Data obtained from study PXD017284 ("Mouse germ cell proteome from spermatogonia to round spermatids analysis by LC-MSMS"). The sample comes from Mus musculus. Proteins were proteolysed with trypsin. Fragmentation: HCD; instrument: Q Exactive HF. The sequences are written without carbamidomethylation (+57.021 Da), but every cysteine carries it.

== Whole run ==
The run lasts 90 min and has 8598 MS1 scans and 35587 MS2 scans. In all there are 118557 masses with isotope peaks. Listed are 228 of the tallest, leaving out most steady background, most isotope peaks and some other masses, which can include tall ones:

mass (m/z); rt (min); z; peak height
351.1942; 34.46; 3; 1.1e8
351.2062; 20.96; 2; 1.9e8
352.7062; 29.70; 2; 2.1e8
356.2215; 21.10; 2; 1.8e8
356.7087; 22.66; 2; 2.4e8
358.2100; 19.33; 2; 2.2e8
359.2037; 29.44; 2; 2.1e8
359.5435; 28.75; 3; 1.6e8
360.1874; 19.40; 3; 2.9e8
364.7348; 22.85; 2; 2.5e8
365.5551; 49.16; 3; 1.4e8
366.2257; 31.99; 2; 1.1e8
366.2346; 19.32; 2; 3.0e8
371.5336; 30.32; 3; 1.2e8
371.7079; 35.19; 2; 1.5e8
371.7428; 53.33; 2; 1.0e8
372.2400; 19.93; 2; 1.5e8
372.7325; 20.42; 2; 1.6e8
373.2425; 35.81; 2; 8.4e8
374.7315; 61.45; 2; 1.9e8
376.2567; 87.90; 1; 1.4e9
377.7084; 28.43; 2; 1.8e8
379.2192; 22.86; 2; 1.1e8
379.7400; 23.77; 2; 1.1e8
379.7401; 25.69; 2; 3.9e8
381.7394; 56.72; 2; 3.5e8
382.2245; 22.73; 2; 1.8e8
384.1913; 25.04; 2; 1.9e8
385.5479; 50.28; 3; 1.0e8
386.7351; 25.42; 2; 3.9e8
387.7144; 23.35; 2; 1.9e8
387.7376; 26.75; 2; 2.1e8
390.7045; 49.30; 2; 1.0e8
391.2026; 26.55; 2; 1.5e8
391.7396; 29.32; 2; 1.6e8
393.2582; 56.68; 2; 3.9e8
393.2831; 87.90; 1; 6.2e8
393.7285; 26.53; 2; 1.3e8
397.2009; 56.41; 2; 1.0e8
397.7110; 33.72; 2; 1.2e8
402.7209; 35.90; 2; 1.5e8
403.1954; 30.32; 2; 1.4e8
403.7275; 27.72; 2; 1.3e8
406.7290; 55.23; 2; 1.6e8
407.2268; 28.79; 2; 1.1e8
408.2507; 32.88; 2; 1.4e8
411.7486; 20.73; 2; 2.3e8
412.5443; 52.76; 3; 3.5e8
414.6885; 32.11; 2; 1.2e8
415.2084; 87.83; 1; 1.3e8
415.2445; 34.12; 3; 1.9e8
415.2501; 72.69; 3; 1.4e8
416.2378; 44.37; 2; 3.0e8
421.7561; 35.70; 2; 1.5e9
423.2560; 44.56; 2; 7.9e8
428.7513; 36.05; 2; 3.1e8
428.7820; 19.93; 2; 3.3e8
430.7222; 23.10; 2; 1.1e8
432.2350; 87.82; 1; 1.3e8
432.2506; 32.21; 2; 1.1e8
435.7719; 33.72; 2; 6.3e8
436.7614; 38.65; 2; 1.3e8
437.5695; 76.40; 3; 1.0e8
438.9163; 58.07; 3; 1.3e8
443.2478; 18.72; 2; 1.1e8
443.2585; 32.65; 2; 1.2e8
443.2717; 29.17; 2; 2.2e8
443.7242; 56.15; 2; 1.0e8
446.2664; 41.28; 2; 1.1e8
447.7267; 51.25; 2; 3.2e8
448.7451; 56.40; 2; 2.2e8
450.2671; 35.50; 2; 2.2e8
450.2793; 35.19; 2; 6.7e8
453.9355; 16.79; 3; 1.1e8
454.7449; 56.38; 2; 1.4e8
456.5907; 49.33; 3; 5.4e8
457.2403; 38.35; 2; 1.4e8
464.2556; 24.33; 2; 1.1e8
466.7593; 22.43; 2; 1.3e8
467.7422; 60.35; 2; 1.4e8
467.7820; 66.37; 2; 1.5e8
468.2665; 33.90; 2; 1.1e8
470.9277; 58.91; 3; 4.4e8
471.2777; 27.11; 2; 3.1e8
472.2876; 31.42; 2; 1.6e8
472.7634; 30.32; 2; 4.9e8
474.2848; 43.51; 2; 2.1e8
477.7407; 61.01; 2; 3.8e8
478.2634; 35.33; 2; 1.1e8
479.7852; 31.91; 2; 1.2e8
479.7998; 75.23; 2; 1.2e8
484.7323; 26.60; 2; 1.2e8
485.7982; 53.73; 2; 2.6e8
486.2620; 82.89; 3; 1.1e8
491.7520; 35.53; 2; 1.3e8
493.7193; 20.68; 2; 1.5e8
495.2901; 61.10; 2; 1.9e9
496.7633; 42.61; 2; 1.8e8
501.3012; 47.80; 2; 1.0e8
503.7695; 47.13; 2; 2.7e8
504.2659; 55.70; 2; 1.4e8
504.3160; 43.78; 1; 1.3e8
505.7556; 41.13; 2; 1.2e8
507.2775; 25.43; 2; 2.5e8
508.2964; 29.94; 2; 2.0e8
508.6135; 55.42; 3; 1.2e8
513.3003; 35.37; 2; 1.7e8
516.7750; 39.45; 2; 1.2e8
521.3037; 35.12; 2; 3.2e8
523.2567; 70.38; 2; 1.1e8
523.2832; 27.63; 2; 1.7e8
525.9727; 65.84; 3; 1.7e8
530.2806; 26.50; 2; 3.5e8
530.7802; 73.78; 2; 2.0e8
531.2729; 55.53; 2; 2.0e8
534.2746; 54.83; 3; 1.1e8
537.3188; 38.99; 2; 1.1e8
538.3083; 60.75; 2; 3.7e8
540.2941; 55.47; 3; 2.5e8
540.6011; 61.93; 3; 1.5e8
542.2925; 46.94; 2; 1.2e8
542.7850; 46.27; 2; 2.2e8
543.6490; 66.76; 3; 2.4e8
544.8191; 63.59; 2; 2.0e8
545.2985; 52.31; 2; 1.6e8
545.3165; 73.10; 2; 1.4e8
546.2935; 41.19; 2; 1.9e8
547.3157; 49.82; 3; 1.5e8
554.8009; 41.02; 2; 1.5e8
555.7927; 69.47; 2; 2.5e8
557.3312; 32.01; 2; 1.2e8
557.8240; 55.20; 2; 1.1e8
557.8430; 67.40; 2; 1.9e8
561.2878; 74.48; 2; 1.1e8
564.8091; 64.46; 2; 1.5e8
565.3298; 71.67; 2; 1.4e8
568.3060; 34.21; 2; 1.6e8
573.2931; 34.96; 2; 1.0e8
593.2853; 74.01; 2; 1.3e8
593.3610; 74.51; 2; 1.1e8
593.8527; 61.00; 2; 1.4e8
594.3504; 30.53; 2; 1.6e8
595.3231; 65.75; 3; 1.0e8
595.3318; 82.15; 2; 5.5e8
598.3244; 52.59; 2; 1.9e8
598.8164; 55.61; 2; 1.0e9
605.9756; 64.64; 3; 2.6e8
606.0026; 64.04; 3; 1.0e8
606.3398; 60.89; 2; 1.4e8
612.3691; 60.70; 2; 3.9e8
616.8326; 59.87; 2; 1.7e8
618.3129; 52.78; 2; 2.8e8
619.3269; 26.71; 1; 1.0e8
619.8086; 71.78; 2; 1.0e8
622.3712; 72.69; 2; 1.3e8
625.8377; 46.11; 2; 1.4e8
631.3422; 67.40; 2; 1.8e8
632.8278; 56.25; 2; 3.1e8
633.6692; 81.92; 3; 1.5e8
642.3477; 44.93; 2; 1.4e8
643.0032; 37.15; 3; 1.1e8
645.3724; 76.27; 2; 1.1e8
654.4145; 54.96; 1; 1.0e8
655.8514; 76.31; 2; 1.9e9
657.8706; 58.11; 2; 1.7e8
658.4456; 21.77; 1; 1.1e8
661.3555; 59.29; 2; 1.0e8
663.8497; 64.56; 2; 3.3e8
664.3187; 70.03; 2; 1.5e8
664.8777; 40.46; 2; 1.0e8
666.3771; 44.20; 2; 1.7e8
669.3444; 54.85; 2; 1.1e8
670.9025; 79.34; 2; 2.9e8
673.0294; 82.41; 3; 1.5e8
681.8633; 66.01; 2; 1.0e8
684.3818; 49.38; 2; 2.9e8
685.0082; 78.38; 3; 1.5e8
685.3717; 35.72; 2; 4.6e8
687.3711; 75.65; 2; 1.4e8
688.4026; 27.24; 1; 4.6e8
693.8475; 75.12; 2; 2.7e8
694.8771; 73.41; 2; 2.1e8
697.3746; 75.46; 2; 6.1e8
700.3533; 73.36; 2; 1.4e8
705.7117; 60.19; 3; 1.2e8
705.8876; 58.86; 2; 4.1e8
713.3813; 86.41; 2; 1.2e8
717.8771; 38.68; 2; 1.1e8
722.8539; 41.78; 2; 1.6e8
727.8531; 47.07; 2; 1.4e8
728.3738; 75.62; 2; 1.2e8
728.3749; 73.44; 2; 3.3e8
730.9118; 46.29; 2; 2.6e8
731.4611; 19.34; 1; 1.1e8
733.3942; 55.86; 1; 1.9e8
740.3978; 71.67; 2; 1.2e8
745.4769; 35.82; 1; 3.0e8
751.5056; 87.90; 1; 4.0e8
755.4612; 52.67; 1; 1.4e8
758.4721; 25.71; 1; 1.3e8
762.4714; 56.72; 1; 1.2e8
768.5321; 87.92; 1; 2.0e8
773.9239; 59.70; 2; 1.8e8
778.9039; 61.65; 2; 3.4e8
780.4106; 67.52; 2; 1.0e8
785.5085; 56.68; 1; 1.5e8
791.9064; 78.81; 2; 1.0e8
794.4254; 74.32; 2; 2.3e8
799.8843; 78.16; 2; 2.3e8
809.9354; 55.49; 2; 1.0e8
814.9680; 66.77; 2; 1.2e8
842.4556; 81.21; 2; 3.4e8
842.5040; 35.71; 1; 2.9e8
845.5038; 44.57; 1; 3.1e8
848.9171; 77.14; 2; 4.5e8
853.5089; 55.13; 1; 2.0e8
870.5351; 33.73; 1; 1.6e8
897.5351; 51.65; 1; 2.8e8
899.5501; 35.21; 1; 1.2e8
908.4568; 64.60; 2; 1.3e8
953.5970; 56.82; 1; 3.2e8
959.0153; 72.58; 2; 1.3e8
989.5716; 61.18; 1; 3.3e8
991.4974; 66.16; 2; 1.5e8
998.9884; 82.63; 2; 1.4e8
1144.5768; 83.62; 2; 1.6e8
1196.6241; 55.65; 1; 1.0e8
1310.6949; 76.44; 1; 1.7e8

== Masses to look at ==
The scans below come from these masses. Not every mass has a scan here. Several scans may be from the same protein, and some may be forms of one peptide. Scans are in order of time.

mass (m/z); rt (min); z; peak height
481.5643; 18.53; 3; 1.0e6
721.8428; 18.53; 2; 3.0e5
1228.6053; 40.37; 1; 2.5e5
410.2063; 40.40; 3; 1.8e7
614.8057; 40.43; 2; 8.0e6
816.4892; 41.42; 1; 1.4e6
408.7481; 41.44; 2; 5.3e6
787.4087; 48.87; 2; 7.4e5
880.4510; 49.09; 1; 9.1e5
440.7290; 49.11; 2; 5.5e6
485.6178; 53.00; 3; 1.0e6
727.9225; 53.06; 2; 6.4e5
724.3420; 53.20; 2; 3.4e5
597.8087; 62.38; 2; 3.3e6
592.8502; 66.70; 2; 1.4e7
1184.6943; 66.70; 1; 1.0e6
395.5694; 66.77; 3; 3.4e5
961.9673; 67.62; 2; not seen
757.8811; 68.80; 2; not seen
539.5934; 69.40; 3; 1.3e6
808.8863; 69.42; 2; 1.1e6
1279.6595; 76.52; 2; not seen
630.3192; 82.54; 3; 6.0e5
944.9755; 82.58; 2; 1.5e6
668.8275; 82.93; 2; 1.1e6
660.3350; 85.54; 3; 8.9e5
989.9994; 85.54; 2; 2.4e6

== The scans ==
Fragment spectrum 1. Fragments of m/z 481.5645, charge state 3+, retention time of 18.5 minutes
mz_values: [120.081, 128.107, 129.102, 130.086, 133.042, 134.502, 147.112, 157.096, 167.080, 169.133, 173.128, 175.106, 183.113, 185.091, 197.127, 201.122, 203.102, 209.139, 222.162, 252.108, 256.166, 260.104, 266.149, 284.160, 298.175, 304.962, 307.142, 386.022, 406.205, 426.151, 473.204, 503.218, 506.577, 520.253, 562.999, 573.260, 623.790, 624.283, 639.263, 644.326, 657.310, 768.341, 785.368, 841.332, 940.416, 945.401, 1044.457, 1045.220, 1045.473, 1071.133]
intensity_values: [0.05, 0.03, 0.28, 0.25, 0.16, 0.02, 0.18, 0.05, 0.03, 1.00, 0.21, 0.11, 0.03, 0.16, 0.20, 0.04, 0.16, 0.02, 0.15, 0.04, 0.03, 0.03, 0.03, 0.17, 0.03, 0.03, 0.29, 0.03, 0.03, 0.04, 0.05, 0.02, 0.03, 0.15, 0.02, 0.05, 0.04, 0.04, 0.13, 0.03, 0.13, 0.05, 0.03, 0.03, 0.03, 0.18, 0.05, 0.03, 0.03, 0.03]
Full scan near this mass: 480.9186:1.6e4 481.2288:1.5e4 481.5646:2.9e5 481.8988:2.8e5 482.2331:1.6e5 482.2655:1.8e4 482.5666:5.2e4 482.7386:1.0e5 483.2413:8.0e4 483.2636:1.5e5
Possible identities:
* PVTTVCQHNVCK (99%)
Peak identities:
129.10,y1-H2O
130.09,y1-NH3
133.04,C(cam) immonium
147.11,y1
169.13,a2
173.13,internal VT-CO
175.11,internal TT-CO
183.11,internal VT-H2O
185.09,internal TT-H2O
197.13,b2
201.12,internal VT
203.10,internal TT
252.11,internal HN
260.10,internal VC
298.18,b3
307.14,y2
406.21,y3
426.15,internal CQH
473.20,y7++
520.25,y4
573.26,y9++
623.79,y10++
657.31,y5
768.34,y6-NH3
785.37,y6
945.40,y7
1044.46,y8

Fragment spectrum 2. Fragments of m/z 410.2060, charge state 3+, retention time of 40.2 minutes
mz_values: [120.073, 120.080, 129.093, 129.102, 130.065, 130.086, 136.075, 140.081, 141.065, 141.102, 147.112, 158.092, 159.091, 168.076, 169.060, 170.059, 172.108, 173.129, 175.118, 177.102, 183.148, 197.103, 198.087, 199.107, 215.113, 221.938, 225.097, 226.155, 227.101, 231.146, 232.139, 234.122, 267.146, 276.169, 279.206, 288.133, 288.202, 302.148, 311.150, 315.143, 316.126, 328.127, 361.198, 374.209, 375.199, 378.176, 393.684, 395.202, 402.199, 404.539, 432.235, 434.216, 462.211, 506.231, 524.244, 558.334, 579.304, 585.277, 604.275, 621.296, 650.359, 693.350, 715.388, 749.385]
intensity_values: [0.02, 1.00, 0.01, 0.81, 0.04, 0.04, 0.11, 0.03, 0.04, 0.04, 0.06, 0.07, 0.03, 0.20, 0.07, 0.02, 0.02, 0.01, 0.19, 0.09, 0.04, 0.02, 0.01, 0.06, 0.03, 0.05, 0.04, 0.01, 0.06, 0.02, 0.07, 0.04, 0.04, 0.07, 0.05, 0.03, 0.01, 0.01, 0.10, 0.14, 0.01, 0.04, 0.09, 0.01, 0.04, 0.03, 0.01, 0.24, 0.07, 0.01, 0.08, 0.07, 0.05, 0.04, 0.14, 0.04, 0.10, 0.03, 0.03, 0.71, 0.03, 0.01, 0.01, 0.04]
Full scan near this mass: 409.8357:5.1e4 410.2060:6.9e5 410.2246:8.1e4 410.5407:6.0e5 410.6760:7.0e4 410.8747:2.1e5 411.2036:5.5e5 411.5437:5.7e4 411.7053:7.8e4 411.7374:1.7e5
Possible identities:
* QGFFKPEYGR (99%)
Peak identities:
120.08,F immonium
136.08,Y immonium
158.09,a2
168.08,b2-H2O
169.06,b2-NH3
175.12,y1
199.11,internal PE-CO
215.11,y2-NH3
226.16,internal KP
227.10,internal PE
232.14,y2
276.17,internal FK
302.15,y5-H2O++
311.15,y5++
315.14,b3-H2O
316.13,b3-NH3
375.20,y6++
378.18,y3-NH3
395.20,y3
462.21,b4-H2O
506.23,y4-H2O
524.24,y4
604.28,y5-NH3
621.30,y5
749.39,y6

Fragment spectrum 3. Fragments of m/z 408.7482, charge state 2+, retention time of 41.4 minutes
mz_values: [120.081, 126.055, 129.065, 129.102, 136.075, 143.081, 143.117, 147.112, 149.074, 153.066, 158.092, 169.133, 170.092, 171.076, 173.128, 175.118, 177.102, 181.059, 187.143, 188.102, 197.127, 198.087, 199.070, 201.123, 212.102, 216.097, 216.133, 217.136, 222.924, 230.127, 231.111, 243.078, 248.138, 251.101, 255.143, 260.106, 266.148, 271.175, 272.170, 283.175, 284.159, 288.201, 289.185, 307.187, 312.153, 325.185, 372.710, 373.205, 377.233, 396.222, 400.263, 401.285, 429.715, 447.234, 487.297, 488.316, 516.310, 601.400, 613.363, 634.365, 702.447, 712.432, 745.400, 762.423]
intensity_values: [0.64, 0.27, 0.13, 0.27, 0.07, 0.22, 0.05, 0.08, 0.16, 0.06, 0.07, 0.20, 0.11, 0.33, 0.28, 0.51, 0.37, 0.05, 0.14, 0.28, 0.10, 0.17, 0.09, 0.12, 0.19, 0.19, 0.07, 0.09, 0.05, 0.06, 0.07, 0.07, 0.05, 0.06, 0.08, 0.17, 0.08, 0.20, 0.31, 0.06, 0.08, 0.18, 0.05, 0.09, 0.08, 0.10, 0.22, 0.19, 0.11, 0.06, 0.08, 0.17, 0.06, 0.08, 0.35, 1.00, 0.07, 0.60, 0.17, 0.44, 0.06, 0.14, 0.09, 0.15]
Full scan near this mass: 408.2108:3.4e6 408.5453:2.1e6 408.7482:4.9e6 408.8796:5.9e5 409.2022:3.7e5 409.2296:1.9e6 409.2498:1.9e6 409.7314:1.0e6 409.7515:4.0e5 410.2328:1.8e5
Possible identities:
* NTLSIIR (99%)
Peak identities:
158.09,y1-NH3
175.12,y1
188.10,a2
198.09,b2-H2O
199.07,b2-NH3
216.10,b2
271.18,y2-NH3
288.20,y2
312.15,b3-NH3
401.29,y3
488.32,y4
601.40,y5
702.45,y6
Probably co-isolated: ESLMQFSKPR, 3+, precursor 408.21. Ions: y2 272.17, y3 400.26, y4 487.30, y5 634.37, y6 762.42

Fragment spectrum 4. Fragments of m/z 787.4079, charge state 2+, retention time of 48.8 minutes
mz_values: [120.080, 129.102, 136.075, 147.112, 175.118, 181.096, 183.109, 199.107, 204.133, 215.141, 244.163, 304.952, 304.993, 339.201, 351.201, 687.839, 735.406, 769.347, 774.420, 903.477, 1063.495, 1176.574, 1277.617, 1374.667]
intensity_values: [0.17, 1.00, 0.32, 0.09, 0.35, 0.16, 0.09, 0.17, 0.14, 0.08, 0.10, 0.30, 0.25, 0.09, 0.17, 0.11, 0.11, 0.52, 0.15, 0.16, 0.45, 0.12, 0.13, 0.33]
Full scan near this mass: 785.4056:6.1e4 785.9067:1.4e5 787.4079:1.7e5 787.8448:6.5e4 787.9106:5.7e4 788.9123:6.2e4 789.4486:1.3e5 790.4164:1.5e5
Possible identities:
* KAPTICEQNMLLR (99%)
Peak identities:
175.12,y1
183.11,b2-NH3
687.84,y11++
774.42,y6
903.48,y7
1063.50,y8
1176.57,y9
1277.62,y10
1374.67,y11

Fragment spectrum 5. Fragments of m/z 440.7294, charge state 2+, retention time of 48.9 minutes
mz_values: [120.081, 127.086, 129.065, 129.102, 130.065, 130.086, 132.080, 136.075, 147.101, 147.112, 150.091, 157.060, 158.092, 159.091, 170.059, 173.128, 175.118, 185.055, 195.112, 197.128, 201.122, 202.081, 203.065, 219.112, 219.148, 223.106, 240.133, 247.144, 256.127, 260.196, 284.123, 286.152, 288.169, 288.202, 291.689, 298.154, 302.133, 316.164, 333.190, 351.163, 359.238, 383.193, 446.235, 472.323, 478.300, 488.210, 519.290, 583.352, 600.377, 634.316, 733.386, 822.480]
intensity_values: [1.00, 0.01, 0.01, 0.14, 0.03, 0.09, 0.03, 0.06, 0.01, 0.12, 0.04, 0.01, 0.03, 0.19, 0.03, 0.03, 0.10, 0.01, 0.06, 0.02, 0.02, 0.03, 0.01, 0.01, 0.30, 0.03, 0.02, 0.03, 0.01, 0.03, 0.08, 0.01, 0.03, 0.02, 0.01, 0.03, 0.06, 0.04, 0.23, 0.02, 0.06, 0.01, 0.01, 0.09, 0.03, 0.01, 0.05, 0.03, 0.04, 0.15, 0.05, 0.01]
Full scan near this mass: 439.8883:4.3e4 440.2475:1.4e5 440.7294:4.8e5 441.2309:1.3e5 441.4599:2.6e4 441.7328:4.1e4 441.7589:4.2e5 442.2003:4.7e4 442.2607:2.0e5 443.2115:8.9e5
Possible identities:
* FVDSVWK (99%)
Peak identities:
120.08,F immonium
129.10,y1-H2O
130.09,y1-NH3
147.11,y1
159.09,W immonium
185.06,internal DS-H2O
203.07,internal DS
219.15,a2
247.14,b2
284.12,internal VDS-H2O
286.15,internal VW
302.13,internal VDS
316.16,y2-NH3
333.19,y2
488.21,internal DSVW
519.29,y4
634.32,y5
733.39,y6

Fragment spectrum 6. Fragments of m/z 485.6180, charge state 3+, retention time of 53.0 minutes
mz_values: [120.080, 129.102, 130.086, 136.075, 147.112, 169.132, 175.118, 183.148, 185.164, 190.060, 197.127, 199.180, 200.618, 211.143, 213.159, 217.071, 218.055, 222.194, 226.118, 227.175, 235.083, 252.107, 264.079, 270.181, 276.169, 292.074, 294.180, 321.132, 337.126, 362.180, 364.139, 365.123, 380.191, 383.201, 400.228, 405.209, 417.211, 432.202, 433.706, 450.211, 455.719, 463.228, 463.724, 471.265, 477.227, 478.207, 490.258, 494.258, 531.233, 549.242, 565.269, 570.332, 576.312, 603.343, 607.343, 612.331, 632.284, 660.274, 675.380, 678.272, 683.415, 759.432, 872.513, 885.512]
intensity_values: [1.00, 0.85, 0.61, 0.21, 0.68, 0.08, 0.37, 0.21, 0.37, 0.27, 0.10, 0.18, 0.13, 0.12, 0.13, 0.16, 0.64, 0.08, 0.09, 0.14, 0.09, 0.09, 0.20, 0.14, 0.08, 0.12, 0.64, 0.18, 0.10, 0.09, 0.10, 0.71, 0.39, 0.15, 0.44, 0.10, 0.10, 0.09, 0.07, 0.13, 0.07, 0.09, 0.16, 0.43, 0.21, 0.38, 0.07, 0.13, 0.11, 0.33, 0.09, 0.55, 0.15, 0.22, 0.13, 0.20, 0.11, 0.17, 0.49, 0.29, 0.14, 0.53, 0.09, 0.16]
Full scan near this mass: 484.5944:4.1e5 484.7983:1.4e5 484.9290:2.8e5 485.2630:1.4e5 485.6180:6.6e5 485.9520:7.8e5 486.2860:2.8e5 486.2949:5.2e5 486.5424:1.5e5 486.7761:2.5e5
Possible identities:
* ELHPVVPLVAPQR (99%)
Peak identities:
175.12,y1
200.62,y3++
362.18,b3-H2O
380.19,b3
383.20,y3-NH3
400.23,y3
471.27,y4
570.33,y5
576.31,b5
675.38,b6
683.42,y6
885.51,b8
Probably co-isolated: VLGVLEVSR, 2+, precursor 486.29. Ions: b2 213.16, b3 270.18, y4 490.26, y5 603.34, y7 759.43, y8 872.51

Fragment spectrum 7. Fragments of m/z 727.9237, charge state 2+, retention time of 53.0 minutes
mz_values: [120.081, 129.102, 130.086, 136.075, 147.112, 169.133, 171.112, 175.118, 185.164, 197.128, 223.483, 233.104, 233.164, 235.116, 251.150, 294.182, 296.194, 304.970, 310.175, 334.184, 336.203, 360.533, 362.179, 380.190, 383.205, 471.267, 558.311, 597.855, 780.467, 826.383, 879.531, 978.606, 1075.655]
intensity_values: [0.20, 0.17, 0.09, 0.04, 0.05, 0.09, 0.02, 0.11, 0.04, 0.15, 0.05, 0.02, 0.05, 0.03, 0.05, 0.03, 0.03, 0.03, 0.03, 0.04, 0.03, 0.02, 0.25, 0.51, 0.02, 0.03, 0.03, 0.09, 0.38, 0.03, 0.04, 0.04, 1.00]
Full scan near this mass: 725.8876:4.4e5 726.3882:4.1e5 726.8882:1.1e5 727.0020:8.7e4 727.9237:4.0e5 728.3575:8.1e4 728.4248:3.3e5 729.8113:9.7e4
The same neutral mass as scan 6, in a different charge state and at about the same time. Shared peaks include scan 6's b3, y1 and y4.
Possible identities:
* ELHPVVPLVAPQR (99%)
Peak identities:
169.13,internal PV-CO
171.11,internal VA
175.12,y1
197.13,internal PV
235.12,internal HP
251.15,internal LH
296.19,internal PVV
334.18,internal HPV
362.18,b3-H2O
380.19,b3
383.21,y3-NH3
471.27,y4
780.47,y7
879.53,y8
978.61,y9
1075.66,y10

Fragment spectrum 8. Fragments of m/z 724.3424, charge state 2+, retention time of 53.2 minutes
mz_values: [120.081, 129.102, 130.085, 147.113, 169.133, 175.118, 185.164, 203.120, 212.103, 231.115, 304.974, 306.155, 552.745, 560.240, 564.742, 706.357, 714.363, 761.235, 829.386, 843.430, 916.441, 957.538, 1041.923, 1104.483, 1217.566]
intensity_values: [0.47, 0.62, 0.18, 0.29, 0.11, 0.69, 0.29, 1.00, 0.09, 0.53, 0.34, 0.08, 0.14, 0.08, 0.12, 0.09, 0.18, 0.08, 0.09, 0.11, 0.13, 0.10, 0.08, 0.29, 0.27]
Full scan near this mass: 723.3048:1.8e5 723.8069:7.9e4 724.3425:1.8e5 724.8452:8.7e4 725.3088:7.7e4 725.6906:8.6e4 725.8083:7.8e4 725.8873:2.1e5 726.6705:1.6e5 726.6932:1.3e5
Possible identities:
* MVIGMSDHLSMAR (99%)
Peak identities:
175.12,y1
203.12,a2
231.12,b2
552.75,y10++
714.36,y6
829.39,y7
916.44,y8
1104.48,y10
1217.57,y11

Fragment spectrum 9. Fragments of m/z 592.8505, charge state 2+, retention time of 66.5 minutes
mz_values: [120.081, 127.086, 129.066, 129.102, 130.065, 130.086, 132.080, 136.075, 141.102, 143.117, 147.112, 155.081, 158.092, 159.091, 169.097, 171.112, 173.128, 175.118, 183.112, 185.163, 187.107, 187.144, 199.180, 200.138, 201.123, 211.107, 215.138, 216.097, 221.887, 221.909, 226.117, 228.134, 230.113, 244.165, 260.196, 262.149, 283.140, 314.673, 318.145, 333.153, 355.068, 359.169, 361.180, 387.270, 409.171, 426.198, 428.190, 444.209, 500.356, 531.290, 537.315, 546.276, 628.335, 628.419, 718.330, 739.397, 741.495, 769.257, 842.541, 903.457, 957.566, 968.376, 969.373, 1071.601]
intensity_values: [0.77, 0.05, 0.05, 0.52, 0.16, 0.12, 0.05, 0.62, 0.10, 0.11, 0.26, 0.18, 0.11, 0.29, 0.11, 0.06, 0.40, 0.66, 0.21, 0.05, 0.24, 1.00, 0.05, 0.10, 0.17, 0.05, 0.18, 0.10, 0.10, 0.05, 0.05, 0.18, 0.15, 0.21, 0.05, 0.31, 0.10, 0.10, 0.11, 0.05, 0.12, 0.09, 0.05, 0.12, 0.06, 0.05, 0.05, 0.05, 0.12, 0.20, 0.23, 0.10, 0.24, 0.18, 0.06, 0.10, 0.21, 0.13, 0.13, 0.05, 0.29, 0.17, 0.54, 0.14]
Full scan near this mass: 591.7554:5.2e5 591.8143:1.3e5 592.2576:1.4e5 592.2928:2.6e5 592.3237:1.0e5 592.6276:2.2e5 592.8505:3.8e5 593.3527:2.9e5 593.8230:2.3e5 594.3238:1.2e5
Possible identities:
* LNDTIQLLVR (99%)
Peak identities:
158.09,y1-NH3
175.12,y1
200.14,a2
211.11,b2-NH3
228.13,b2
387.27,y3
426.20,b4-H2O
444.21,b4
500.36,y4
628.42,y5
741.50,y6
842.54,y7
957.57,y8
1071.60,y9

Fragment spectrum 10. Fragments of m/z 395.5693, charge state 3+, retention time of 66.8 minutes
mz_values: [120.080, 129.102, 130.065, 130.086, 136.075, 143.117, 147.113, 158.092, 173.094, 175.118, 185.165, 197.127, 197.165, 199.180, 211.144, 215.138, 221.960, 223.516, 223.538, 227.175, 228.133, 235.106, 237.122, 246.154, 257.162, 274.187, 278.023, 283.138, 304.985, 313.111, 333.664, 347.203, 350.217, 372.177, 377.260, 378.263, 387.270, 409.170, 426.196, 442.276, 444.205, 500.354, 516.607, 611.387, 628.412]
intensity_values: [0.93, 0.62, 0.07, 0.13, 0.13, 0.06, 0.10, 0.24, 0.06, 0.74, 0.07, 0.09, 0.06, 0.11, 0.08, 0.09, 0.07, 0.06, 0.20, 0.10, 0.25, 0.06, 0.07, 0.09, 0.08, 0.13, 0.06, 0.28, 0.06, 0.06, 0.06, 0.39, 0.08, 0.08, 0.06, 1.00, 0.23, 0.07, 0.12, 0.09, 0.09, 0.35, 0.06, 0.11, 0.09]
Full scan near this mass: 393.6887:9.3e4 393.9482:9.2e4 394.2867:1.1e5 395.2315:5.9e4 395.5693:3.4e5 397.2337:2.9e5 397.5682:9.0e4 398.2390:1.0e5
Same neutral mass as scan 9, at another charge and at about the same time. The peaks in common include scan 9's b2, b4, y1, y3, y4 and y5.
Possible identities:
* LNDTIQLLVR (99%)
Peak identities:
158.09,y1-NH3
175.12,y1
228.13,b2
257.16,y2-NH3
274.19,y2
387.27,y3
426.20,b4-H2O
444.21,b4
500.35,y4
611.39,y5-NH3
628.41,y5

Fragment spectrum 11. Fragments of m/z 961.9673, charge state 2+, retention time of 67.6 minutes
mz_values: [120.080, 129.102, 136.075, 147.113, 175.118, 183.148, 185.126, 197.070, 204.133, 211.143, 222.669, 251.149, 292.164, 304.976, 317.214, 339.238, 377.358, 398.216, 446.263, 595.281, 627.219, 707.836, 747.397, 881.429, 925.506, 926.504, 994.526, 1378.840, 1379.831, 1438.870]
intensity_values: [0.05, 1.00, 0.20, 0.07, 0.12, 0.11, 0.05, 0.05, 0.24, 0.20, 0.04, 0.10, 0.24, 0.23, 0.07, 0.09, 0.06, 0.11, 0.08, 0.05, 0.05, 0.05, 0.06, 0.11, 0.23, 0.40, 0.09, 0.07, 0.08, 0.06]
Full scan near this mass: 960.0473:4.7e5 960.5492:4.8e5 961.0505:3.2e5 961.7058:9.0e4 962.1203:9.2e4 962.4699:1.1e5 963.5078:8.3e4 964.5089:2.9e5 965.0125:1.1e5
Possible identities:
* YKESSFWLGQSYEIGK at M+1 (99%)
Peak identities:
120.08,F immonium
129.10,y1-H2O
136.08,Y immonium
147.11,y1
204.13,y2
292.16,b2
317.21,y3
446.26,y4
595.28,b5
881.43,y8
994.53,y9

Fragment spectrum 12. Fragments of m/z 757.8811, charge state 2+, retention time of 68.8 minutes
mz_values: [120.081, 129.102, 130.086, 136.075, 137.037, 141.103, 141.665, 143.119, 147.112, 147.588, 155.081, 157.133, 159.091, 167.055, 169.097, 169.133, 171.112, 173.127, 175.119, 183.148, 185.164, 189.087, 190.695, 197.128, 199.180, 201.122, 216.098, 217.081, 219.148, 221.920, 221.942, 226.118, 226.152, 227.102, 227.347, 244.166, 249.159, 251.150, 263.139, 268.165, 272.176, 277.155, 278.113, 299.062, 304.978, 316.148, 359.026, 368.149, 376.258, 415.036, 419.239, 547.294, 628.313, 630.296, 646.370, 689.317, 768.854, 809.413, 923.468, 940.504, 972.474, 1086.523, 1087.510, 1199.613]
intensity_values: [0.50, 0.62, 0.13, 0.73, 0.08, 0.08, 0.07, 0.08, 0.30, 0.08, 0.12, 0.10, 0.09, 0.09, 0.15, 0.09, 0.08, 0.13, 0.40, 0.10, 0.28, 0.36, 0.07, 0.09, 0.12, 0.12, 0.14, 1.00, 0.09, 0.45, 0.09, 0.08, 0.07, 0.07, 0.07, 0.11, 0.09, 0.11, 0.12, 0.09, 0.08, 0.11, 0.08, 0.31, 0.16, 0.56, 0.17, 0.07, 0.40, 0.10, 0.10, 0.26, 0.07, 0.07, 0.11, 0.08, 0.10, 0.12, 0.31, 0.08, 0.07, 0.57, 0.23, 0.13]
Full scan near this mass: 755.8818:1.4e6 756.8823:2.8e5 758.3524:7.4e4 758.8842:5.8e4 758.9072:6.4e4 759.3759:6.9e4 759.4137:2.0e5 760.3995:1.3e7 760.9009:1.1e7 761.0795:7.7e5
Possible identities:
* SEVIYNYVQRPF (99%)
Peak identities:
120.08,F immonium
136.08,Y immonium
189.09,a2
217.08,b2
249.16,internal IY-CO
263.14,y2
277.16,internal IY
278.11,internal YN
316.15,b3
419.24,y3
547.29,y4
646.37,y5
689.32,b6-NH3
809.41,y6
923.47,y7
1086.52,y8
1199.61,y9

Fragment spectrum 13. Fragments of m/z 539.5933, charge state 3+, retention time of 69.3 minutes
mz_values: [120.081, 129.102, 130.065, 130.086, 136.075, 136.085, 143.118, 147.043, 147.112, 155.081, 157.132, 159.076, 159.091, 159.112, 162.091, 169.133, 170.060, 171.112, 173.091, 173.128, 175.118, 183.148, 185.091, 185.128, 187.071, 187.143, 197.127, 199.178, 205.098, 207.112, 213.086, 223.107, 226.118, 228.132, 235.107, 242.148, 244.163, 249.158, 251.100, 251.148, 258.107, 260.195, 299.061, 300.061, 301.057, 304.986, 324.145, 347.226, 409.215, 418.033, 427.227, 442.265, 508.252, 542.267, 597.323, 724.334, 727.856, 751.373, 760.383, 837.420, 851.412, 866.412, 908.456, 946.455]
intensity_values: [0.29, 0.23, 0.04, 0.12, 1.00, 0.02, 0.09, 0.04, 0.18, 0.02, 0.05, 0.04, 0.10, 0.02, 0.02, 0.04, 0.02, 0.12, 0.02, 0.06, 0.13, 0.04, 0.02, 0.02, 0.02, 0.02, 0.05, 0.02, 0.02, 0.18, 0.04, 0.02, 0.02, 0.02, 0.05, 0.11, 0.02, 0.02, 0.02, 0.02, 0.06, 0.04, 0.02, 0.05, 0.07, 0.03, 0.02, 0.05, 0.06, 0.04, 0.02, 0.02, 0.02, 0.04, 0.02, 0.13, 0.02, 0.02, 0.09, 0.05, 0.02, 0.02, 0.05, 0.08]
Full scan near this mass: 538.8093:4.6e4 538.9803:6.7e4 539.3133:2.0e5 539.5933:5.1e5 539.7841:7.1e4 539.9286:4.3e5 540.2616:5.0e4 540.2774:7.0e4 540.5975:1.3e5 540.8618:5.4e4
Possible identities:
* YADALHWYSYSLK (99%)
Peak identities:
129.10,y1-H2O
130.09,y1-NH3
136.08,Y immonium
147.11,y1
157.13,internal AL-CO
159.08,internal AD-CO
159.09,W immonium
185.13,internal AL
187.07,internal AD
207.11,a2
223.11,internal YS-CO
235.11,b2
251.10,internal YS
251.15,internal LH
258.11,internal ADA
260.20,y2
324.15,internal HW
347.23,y3
542.27,y8++
597.32,y5
760.38,y6
946.46,y7

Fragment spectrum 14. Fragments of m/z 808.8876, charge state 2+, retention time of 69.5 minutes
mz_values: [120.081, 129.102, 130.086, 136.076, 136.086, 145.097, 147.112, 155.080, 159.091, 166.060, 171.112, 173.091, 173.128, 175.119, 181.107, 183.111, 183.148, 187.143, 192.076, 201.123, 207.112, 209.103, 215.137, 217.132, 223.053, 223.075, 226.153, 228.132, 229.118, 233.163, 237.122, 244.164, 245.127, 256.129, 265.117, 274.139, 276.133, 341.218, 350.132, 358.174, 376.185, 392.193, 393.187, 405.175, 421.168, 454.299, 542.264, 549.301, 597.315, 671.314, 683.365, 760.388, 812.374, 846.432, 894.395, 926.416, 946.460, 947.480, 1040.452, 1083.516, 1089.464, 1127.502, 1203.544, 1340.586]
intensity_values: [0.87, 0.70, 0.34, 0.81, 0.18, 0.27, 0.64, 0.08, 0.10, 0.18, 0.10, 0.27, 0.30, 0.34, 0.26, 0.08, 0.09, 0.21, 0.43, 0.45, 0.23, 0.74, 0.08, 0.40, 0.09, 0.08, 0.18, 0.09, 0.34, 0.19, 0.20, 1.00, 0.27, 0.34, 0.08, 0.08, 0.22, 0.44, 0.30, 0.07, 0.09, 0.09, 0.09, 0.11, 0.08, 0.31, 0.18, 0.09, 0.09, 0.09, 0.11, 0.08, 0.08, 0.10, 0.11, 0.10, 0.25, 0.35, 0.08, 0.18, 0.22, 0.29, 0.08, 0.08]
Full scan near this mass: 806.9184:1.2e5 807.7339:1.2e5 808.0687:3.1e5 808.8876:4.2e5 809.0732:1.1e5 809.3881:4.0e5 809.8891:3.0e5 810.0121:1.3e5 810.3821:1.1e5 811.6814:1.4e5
The same neutral mass as scan 13, at another charge and at about the same time. Shared peaks include that scan's y1, y5, y6, y7 and y8++.
Possible identities:
* YADALHWYSYSLK (99%)
Peak identities:
129.10,y1-H2O
130.09,y1-NH3
136.08,Y immonium
147.11,y1
159.09,W immonium
207.11,a2
350.13,b3
421.17,b4
542.26,y8++
597.32,y5
671.31,b6
760.39,y6
946.46,y7
1083.52,y8
1089.46,b9-H2O

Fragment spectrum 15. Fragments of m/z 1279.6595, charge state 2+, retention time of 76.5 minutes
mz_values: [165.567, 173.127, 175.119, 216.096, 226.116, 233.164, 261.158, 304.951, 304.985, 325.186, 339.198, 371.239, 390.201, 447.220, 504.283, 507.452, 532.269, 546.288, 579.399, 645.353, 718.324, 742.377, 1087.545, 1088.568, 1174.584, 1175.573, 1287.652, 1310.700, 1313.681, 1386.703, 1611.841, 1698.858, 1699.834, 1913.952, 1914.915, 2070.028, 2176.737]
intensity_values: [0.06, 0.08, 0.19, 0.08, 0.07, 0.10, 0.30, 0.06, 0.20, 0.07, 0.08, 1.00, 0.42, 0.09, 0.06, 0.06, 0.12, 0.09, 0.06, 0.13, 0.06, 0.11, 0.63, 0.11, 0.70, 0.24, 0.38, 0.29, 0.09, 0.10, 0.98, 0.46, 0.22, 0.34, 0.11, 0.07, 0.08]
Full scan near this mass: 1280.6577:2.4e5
Possible identities:
* IFEVGVSQSPQVLSPTFGAQDPVR (99%)
Peak identities:
175.12,y1
216.10,internal SQ
226.12,internal PQ
233.16,a2
261.16,b2
325.19,internal PQV
371.24,y3
390.20,b3
546.29,b5
645.35,b6
742.38,y7
1087.55,y10
1174.58,y11
1287.65,y12
1386.70,y13
1611.84,y15
1698.86,y16
1913.95,y18
2070.03,y20

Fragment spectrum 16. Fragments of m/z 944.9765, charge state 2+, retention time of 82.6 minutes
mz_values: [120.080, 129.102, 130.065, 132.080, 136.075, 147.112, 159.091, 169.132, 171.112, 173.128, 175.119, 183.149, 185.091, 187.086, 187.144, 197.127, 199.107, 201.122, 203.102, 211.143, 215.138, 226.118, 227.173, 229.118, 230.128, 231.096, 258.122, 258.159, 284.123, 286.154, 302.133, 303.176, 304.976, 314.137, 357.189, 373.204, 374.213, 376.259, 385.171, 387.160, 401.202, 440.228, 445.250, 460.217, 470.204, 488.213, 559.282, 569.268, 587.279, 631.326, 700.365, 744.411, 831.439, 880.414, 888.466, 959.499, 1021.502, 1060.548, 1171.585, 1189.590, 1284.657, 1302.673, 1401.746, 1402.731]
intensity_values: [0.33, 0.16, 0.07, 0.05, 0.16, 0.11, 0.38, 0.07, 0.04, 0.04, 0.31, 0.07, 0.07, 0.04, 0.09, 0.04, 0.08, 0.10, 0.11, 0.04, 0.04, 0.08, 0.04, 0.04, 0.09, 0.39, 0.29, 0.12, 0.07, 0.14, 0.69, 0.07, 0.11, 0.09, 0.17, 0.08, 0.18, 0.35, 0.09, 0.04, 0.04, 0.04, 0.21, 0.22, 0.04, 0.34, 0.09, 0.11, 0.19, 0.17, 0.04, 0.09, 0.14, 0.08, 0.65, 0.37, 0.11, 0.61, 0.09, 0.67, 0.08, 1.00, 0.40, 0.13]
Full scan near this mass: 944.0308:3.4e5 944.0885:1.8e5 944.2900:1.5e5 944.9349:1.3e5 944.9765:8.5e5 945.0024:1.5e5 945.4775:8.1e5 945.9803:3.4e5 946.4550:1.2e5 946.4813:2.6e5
Possible identities:
* TEAWVLETAGSLWAAQR (99%)
Peak identities:
159.09,W immonium
173.13,internal SL-CO
175.12,y1
201.12,internal SL
203.10,a2
230.13,internal AW-CO
231.10,b2
258.12,internal AW
258.16,internal WV-CO
284.12,b3-H2O
286.15,internal WV
302.13,b3
303.18,y2
357.19,y3-NH3
374.21,y3
445.25,y4
460.22,a4
470.20,b4-H2O
488.21,b4
559.28,a5
569.27,b5-H2O
587.28,b5
631.33,y5
700.37,b6
744.41,y6
831.44,y7
888.47,y8
959.50,y9
1060.55,y10
1171.59,y11-H2O
1189.59,y11
1284.66,y12-H2O
1302.67,y12
1401.75,y13

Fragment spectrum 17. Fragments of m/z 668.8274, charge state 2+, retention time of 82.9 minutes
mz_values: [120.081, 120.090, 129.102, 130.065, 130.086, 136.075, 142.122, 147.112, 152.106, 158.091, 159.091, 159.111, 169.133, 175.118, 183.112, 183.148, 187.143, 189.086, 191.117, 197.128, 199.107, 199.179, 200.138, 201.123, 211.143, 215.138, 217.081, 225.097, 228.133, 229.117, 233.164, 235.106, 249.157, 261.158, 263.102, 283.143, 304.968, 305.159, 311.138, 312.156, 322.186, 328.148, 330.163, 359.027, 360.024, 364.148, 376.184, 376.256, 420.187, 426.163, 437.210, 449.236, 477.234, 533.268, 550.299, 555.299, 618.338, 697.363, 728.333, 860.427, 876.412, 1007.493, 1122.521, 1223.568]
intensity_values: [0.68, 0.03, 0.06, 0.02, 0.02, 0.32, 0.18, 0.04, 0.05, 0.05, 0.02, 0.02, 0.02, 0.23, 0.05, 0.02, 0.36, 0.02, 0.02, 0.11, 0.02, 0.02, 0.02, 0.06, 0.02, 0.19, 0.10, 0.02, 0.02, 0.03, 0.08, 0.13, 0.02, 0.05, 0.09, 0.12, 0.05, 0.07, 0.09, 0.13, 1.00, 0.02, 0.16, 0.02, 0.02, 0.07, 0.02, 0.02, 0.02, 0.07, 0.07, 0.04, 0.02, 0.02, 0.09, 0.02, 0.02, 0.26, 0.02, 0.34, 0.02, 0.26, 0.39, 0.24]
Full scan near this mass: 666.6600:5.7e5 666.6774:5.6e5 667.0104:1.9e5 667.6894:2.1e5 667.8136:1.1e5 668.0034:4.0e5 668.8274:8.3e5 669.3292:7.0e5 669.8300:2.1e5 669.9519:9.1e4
Possible identities:
* ITDFYFLDFR (99%)
Peak identities:
120.08,F immonium
136.08,Y immonium
158.09,y1-NH3
175.12,y1
187.14,a2
189.09,internal TD-CO
197.13,b2-H2O
201.12,internal LD-CO
215.14,b2
217.08,internal TD
229.12,internal LD
233.16,internal FL-CO
235.11,internal DF-CO
261.16,internal FL
263.10,internal DF
283.14,internal FY-CO
305.16,y2-NH3
311.14,internal FY
312.16,b3-H2O
322.19,y2
330.16,b3
364.15,internal TDF
376.18,internal FLD
420.19,y3-NH3
426.16,internal DFY
437.21,y3
449.24,a4
477.23,b4
533.27,y4-NH3
550.30,y4
697.36,y5
860.43,y6
1007.49,y7
1122.52,y8
1223.57,y9

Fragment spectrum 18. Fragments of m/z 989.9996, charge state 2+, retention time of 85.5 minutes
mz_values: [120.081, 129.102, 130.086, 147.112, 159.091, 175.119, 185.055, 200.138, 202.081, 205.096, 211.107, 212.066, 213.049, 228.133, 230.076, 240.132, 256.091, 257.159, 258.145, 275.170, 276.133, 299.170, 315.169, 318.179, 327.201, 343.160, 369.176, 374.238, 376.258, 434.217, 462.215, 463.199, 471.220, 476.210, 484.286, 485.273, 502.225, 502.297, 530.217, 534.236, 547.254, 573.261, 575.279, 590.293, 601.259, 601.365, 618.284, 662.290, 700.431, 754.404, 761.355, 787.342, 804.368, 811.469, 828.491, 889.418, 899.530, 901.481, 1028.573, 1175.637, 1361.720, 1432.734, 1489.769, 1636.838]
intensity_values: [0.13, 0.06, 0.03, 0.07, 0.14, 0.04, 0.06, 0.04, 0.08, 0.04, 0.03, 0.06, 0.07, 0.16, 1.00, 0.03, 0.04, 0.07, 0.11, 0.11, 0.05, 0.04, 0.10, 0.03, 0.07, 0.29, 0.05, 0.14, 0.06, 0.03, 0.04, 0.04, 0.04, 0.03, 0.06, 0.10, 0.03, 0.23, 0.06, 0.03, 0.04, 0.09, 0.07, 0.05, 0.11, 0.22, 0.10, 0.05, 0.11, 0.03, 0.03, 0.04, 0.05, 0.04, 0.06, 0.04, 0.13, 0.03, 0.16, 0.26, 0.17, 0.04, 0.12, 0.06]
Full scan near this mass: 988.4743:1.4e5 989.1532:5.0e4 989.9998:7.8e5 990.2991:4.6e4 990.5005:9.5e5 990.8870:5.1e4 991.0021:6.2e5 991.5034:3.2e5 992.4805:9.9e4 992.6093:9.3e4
Possible identities:
* DNIFGAWFEAQVVQVQK (99%)
Peak identities:
120.08,F immonium
129.10,y1-H2O
130.09,y1-NH3
147.11,y1
159.09,W immonium
200.14,internal NI-CO
202.08,a2
205.10,internal FG
212.07,b2-H2O
213.05,b2-NH3
228.13,internal NI
230.08,b2
257.16,y2-H2O
258.15,y2-NH3
275.17,y2
276.13,internal FGA
299.17,internal AQV
315.17,a3
318.18,internal IFG
327.20,internal QVV
343.16,b3
374.24,y3
462.22,internal FGAW
463.20,internal WFE
476.21,internal FEAQ
484.29,y4-H2O
485.27,y4-NH3
502.30,y4
530.22,b5-NH3
534.24,internal AWFE
547.25,b5
590.29,a6
601.26,b6-NH3
601.37,y5
618.28,b6
700.43,y6
787.34,b7-NH3
804.37,b7
811.47,y7-NH3
828.49,y7
899.53,y8
1028.57,y9
1175.64,y10
1361.72,y11
1489.77,y13
1636.84,y14

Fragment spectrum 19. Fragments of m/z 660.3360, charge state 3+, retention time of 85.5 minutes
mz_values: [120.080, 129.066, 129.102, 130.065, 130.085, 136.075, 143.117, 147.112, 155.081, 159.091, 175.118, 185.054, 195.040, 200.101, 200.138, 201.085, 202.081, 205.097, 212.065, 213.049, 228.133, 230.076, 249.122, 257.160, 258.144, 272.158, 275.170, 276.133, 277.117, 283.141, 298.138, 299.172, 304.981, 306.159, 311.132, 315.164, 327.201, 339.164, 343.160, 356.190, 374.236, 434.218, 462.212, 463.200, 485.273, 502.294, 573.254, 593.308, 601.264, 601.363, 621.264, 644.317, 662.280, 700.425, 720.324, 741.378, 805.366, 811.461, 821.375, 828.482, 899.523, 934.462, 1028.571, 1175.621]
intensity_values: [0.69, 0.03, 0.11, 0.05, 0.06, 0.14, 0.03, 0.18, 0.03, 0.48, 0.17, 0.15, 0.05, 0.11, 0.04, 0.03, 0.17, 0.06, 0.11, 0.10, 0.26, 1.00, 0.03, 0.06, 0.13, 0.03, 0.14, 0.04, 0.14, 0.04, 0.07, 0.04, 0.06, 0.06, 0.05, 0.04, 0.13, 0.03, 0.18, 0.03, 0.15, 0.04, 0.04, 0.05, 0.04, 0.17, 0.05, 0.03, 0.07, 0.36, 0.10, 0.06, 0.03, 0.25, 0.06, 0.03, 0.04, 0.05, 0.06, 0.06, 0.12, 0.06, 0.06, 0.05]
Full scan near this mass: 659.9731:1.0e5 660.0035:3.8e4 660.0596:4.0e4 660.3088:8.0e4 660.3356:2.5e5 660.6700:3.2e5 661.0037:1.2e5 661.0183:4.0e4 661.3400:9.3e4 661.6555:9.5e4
Same neutral mass as scan 18, at another charge and at about the same time. The peaks in common include scan 18's y3, y4, y5, y6, y7, y8, y9 and y10.
Possible identities:
* DNIFGAWFEAQVVQVQK (99%)
Peak identities:
120.08,F immonium
129.07,internal GA
129.10,y1-H2O
130.09,y1-NH3
147.11,y1
159.09,W immonium
200.10,internal AQ
200.14,internal NI-CO
201.09,internal EA
202.08,a2
205.10,internal FG
212.07,b2-H2O
213.05,b2-NH3
228.13,internal NI
230.08,b2
249.12,internal FE-CO
257.16,y2-H2O
258.14,y2-NH3
275.17,y2
276.13,internal FGA
277.12,internal FE
315.16,a3
327.20,internal QVV
343.16,b3
356.19,internal QVQ
374.24,y3
462.21,internal FGAW
485.27,y4-NH3
502.29,y4
601.26,b6-NH3
601.36,y5
700.43,y6
811.46,y7-NH3
828.48,y7
899.52,y8
1028.57,y9
1175.62,y10

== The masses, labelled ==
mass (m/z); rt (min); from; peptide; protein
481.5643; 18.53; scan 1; PVTTVCQHNVCK; Uhrf1
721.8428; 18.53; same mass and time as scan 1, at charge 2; PVTTVCQHNVCK; Uhrf1
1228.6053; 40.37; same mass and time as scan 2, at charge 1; QGFFKPEYGR; Vars1
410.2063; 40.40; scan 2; QGFFKPEYGR; Vars1
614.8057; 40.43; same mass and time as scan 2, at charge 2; QGFFKPEYGR; Vars1
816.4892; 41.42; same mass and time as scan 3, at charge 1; NTLSIIR; Tex11
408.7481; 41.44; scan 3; NTLSIIR; Tex11
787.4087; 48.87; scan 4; KAPTICEQNMLLR; Tex11
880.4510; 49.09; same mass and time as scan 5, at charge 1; FVDSVWK; Tex11
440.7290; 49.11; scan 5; FVDSVWK; Tex11
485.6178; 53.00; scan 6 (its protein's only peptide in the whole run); ELHPVVPLVAPQR; Arhgap30 (rests on one peptide)
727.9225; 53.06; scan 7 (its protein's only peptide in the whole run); ELHPVVPLVAPQR; Arhgap30 (rests on one peptide)
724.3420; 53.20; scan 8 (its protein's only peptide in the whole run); MVIGMSDHLSMAR; Zglp1 (rests on one peptide)
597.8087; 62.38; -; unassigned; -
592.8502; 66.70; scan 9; LNDTIQLLVR; Uhrf1
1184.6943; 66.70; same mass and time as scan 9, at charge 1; LNDTIQLLVR; Uhrf1
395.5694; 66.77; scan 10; LNDTIQLLVR; Uhrf1
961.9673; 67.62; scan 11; YKESSFWLGQSYEIGK at M+1; Tex11
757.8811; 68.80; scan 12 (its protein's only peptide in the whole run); SEVIYNYVQRPF; Kctd20 (rests on one peptide)
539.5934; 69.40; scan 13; YADALHWYSYSLK; Tex11
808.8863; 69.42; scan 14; YADALHWYSYSLK; Tex11
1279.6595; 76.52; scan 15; IFEVGVSQSPQVLSPTFGAQDPVR; Scrn2
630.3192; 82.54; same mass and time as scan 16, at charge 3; TEAWVLETAGSLWAAQR; Scrn2
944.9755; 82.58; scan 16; TEAWVLETAGSLWAAQR; Scrn2
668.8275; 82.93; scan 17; ITDFYFLDFR; Tex11
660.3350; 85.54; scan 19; DNIFGAWFEAQVVQVQK; Uhrf1
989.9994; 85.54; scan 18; DNIFGAWFEAQVVQVQK; Uhrf1

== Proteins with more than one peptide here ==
- Scans 1, 9, 10, 18 and 19: 3 peptides of E3 ubiquitin-protein ligase UHRF1 (Uhrf1, Q8VDF2). These scans cover residues 65-74, 141-157 and 723-734 of its 782 residues.
- Scans 3, 4, 5, 11, 13, 14 and 17: 6 peptides of Testis-expressed protein 11 (Tex11, Q14AT2). These scans cover residues 4-13, 224-239, 419-431, 683-695, 745-751 and 833-839 of its 947 residues.
- Scans 15 and 16: 2 peptides of Secernin-2 (Scrn2, Q8VCA8). These scans cover residues 167-183 and 320-343 of its 425 residues.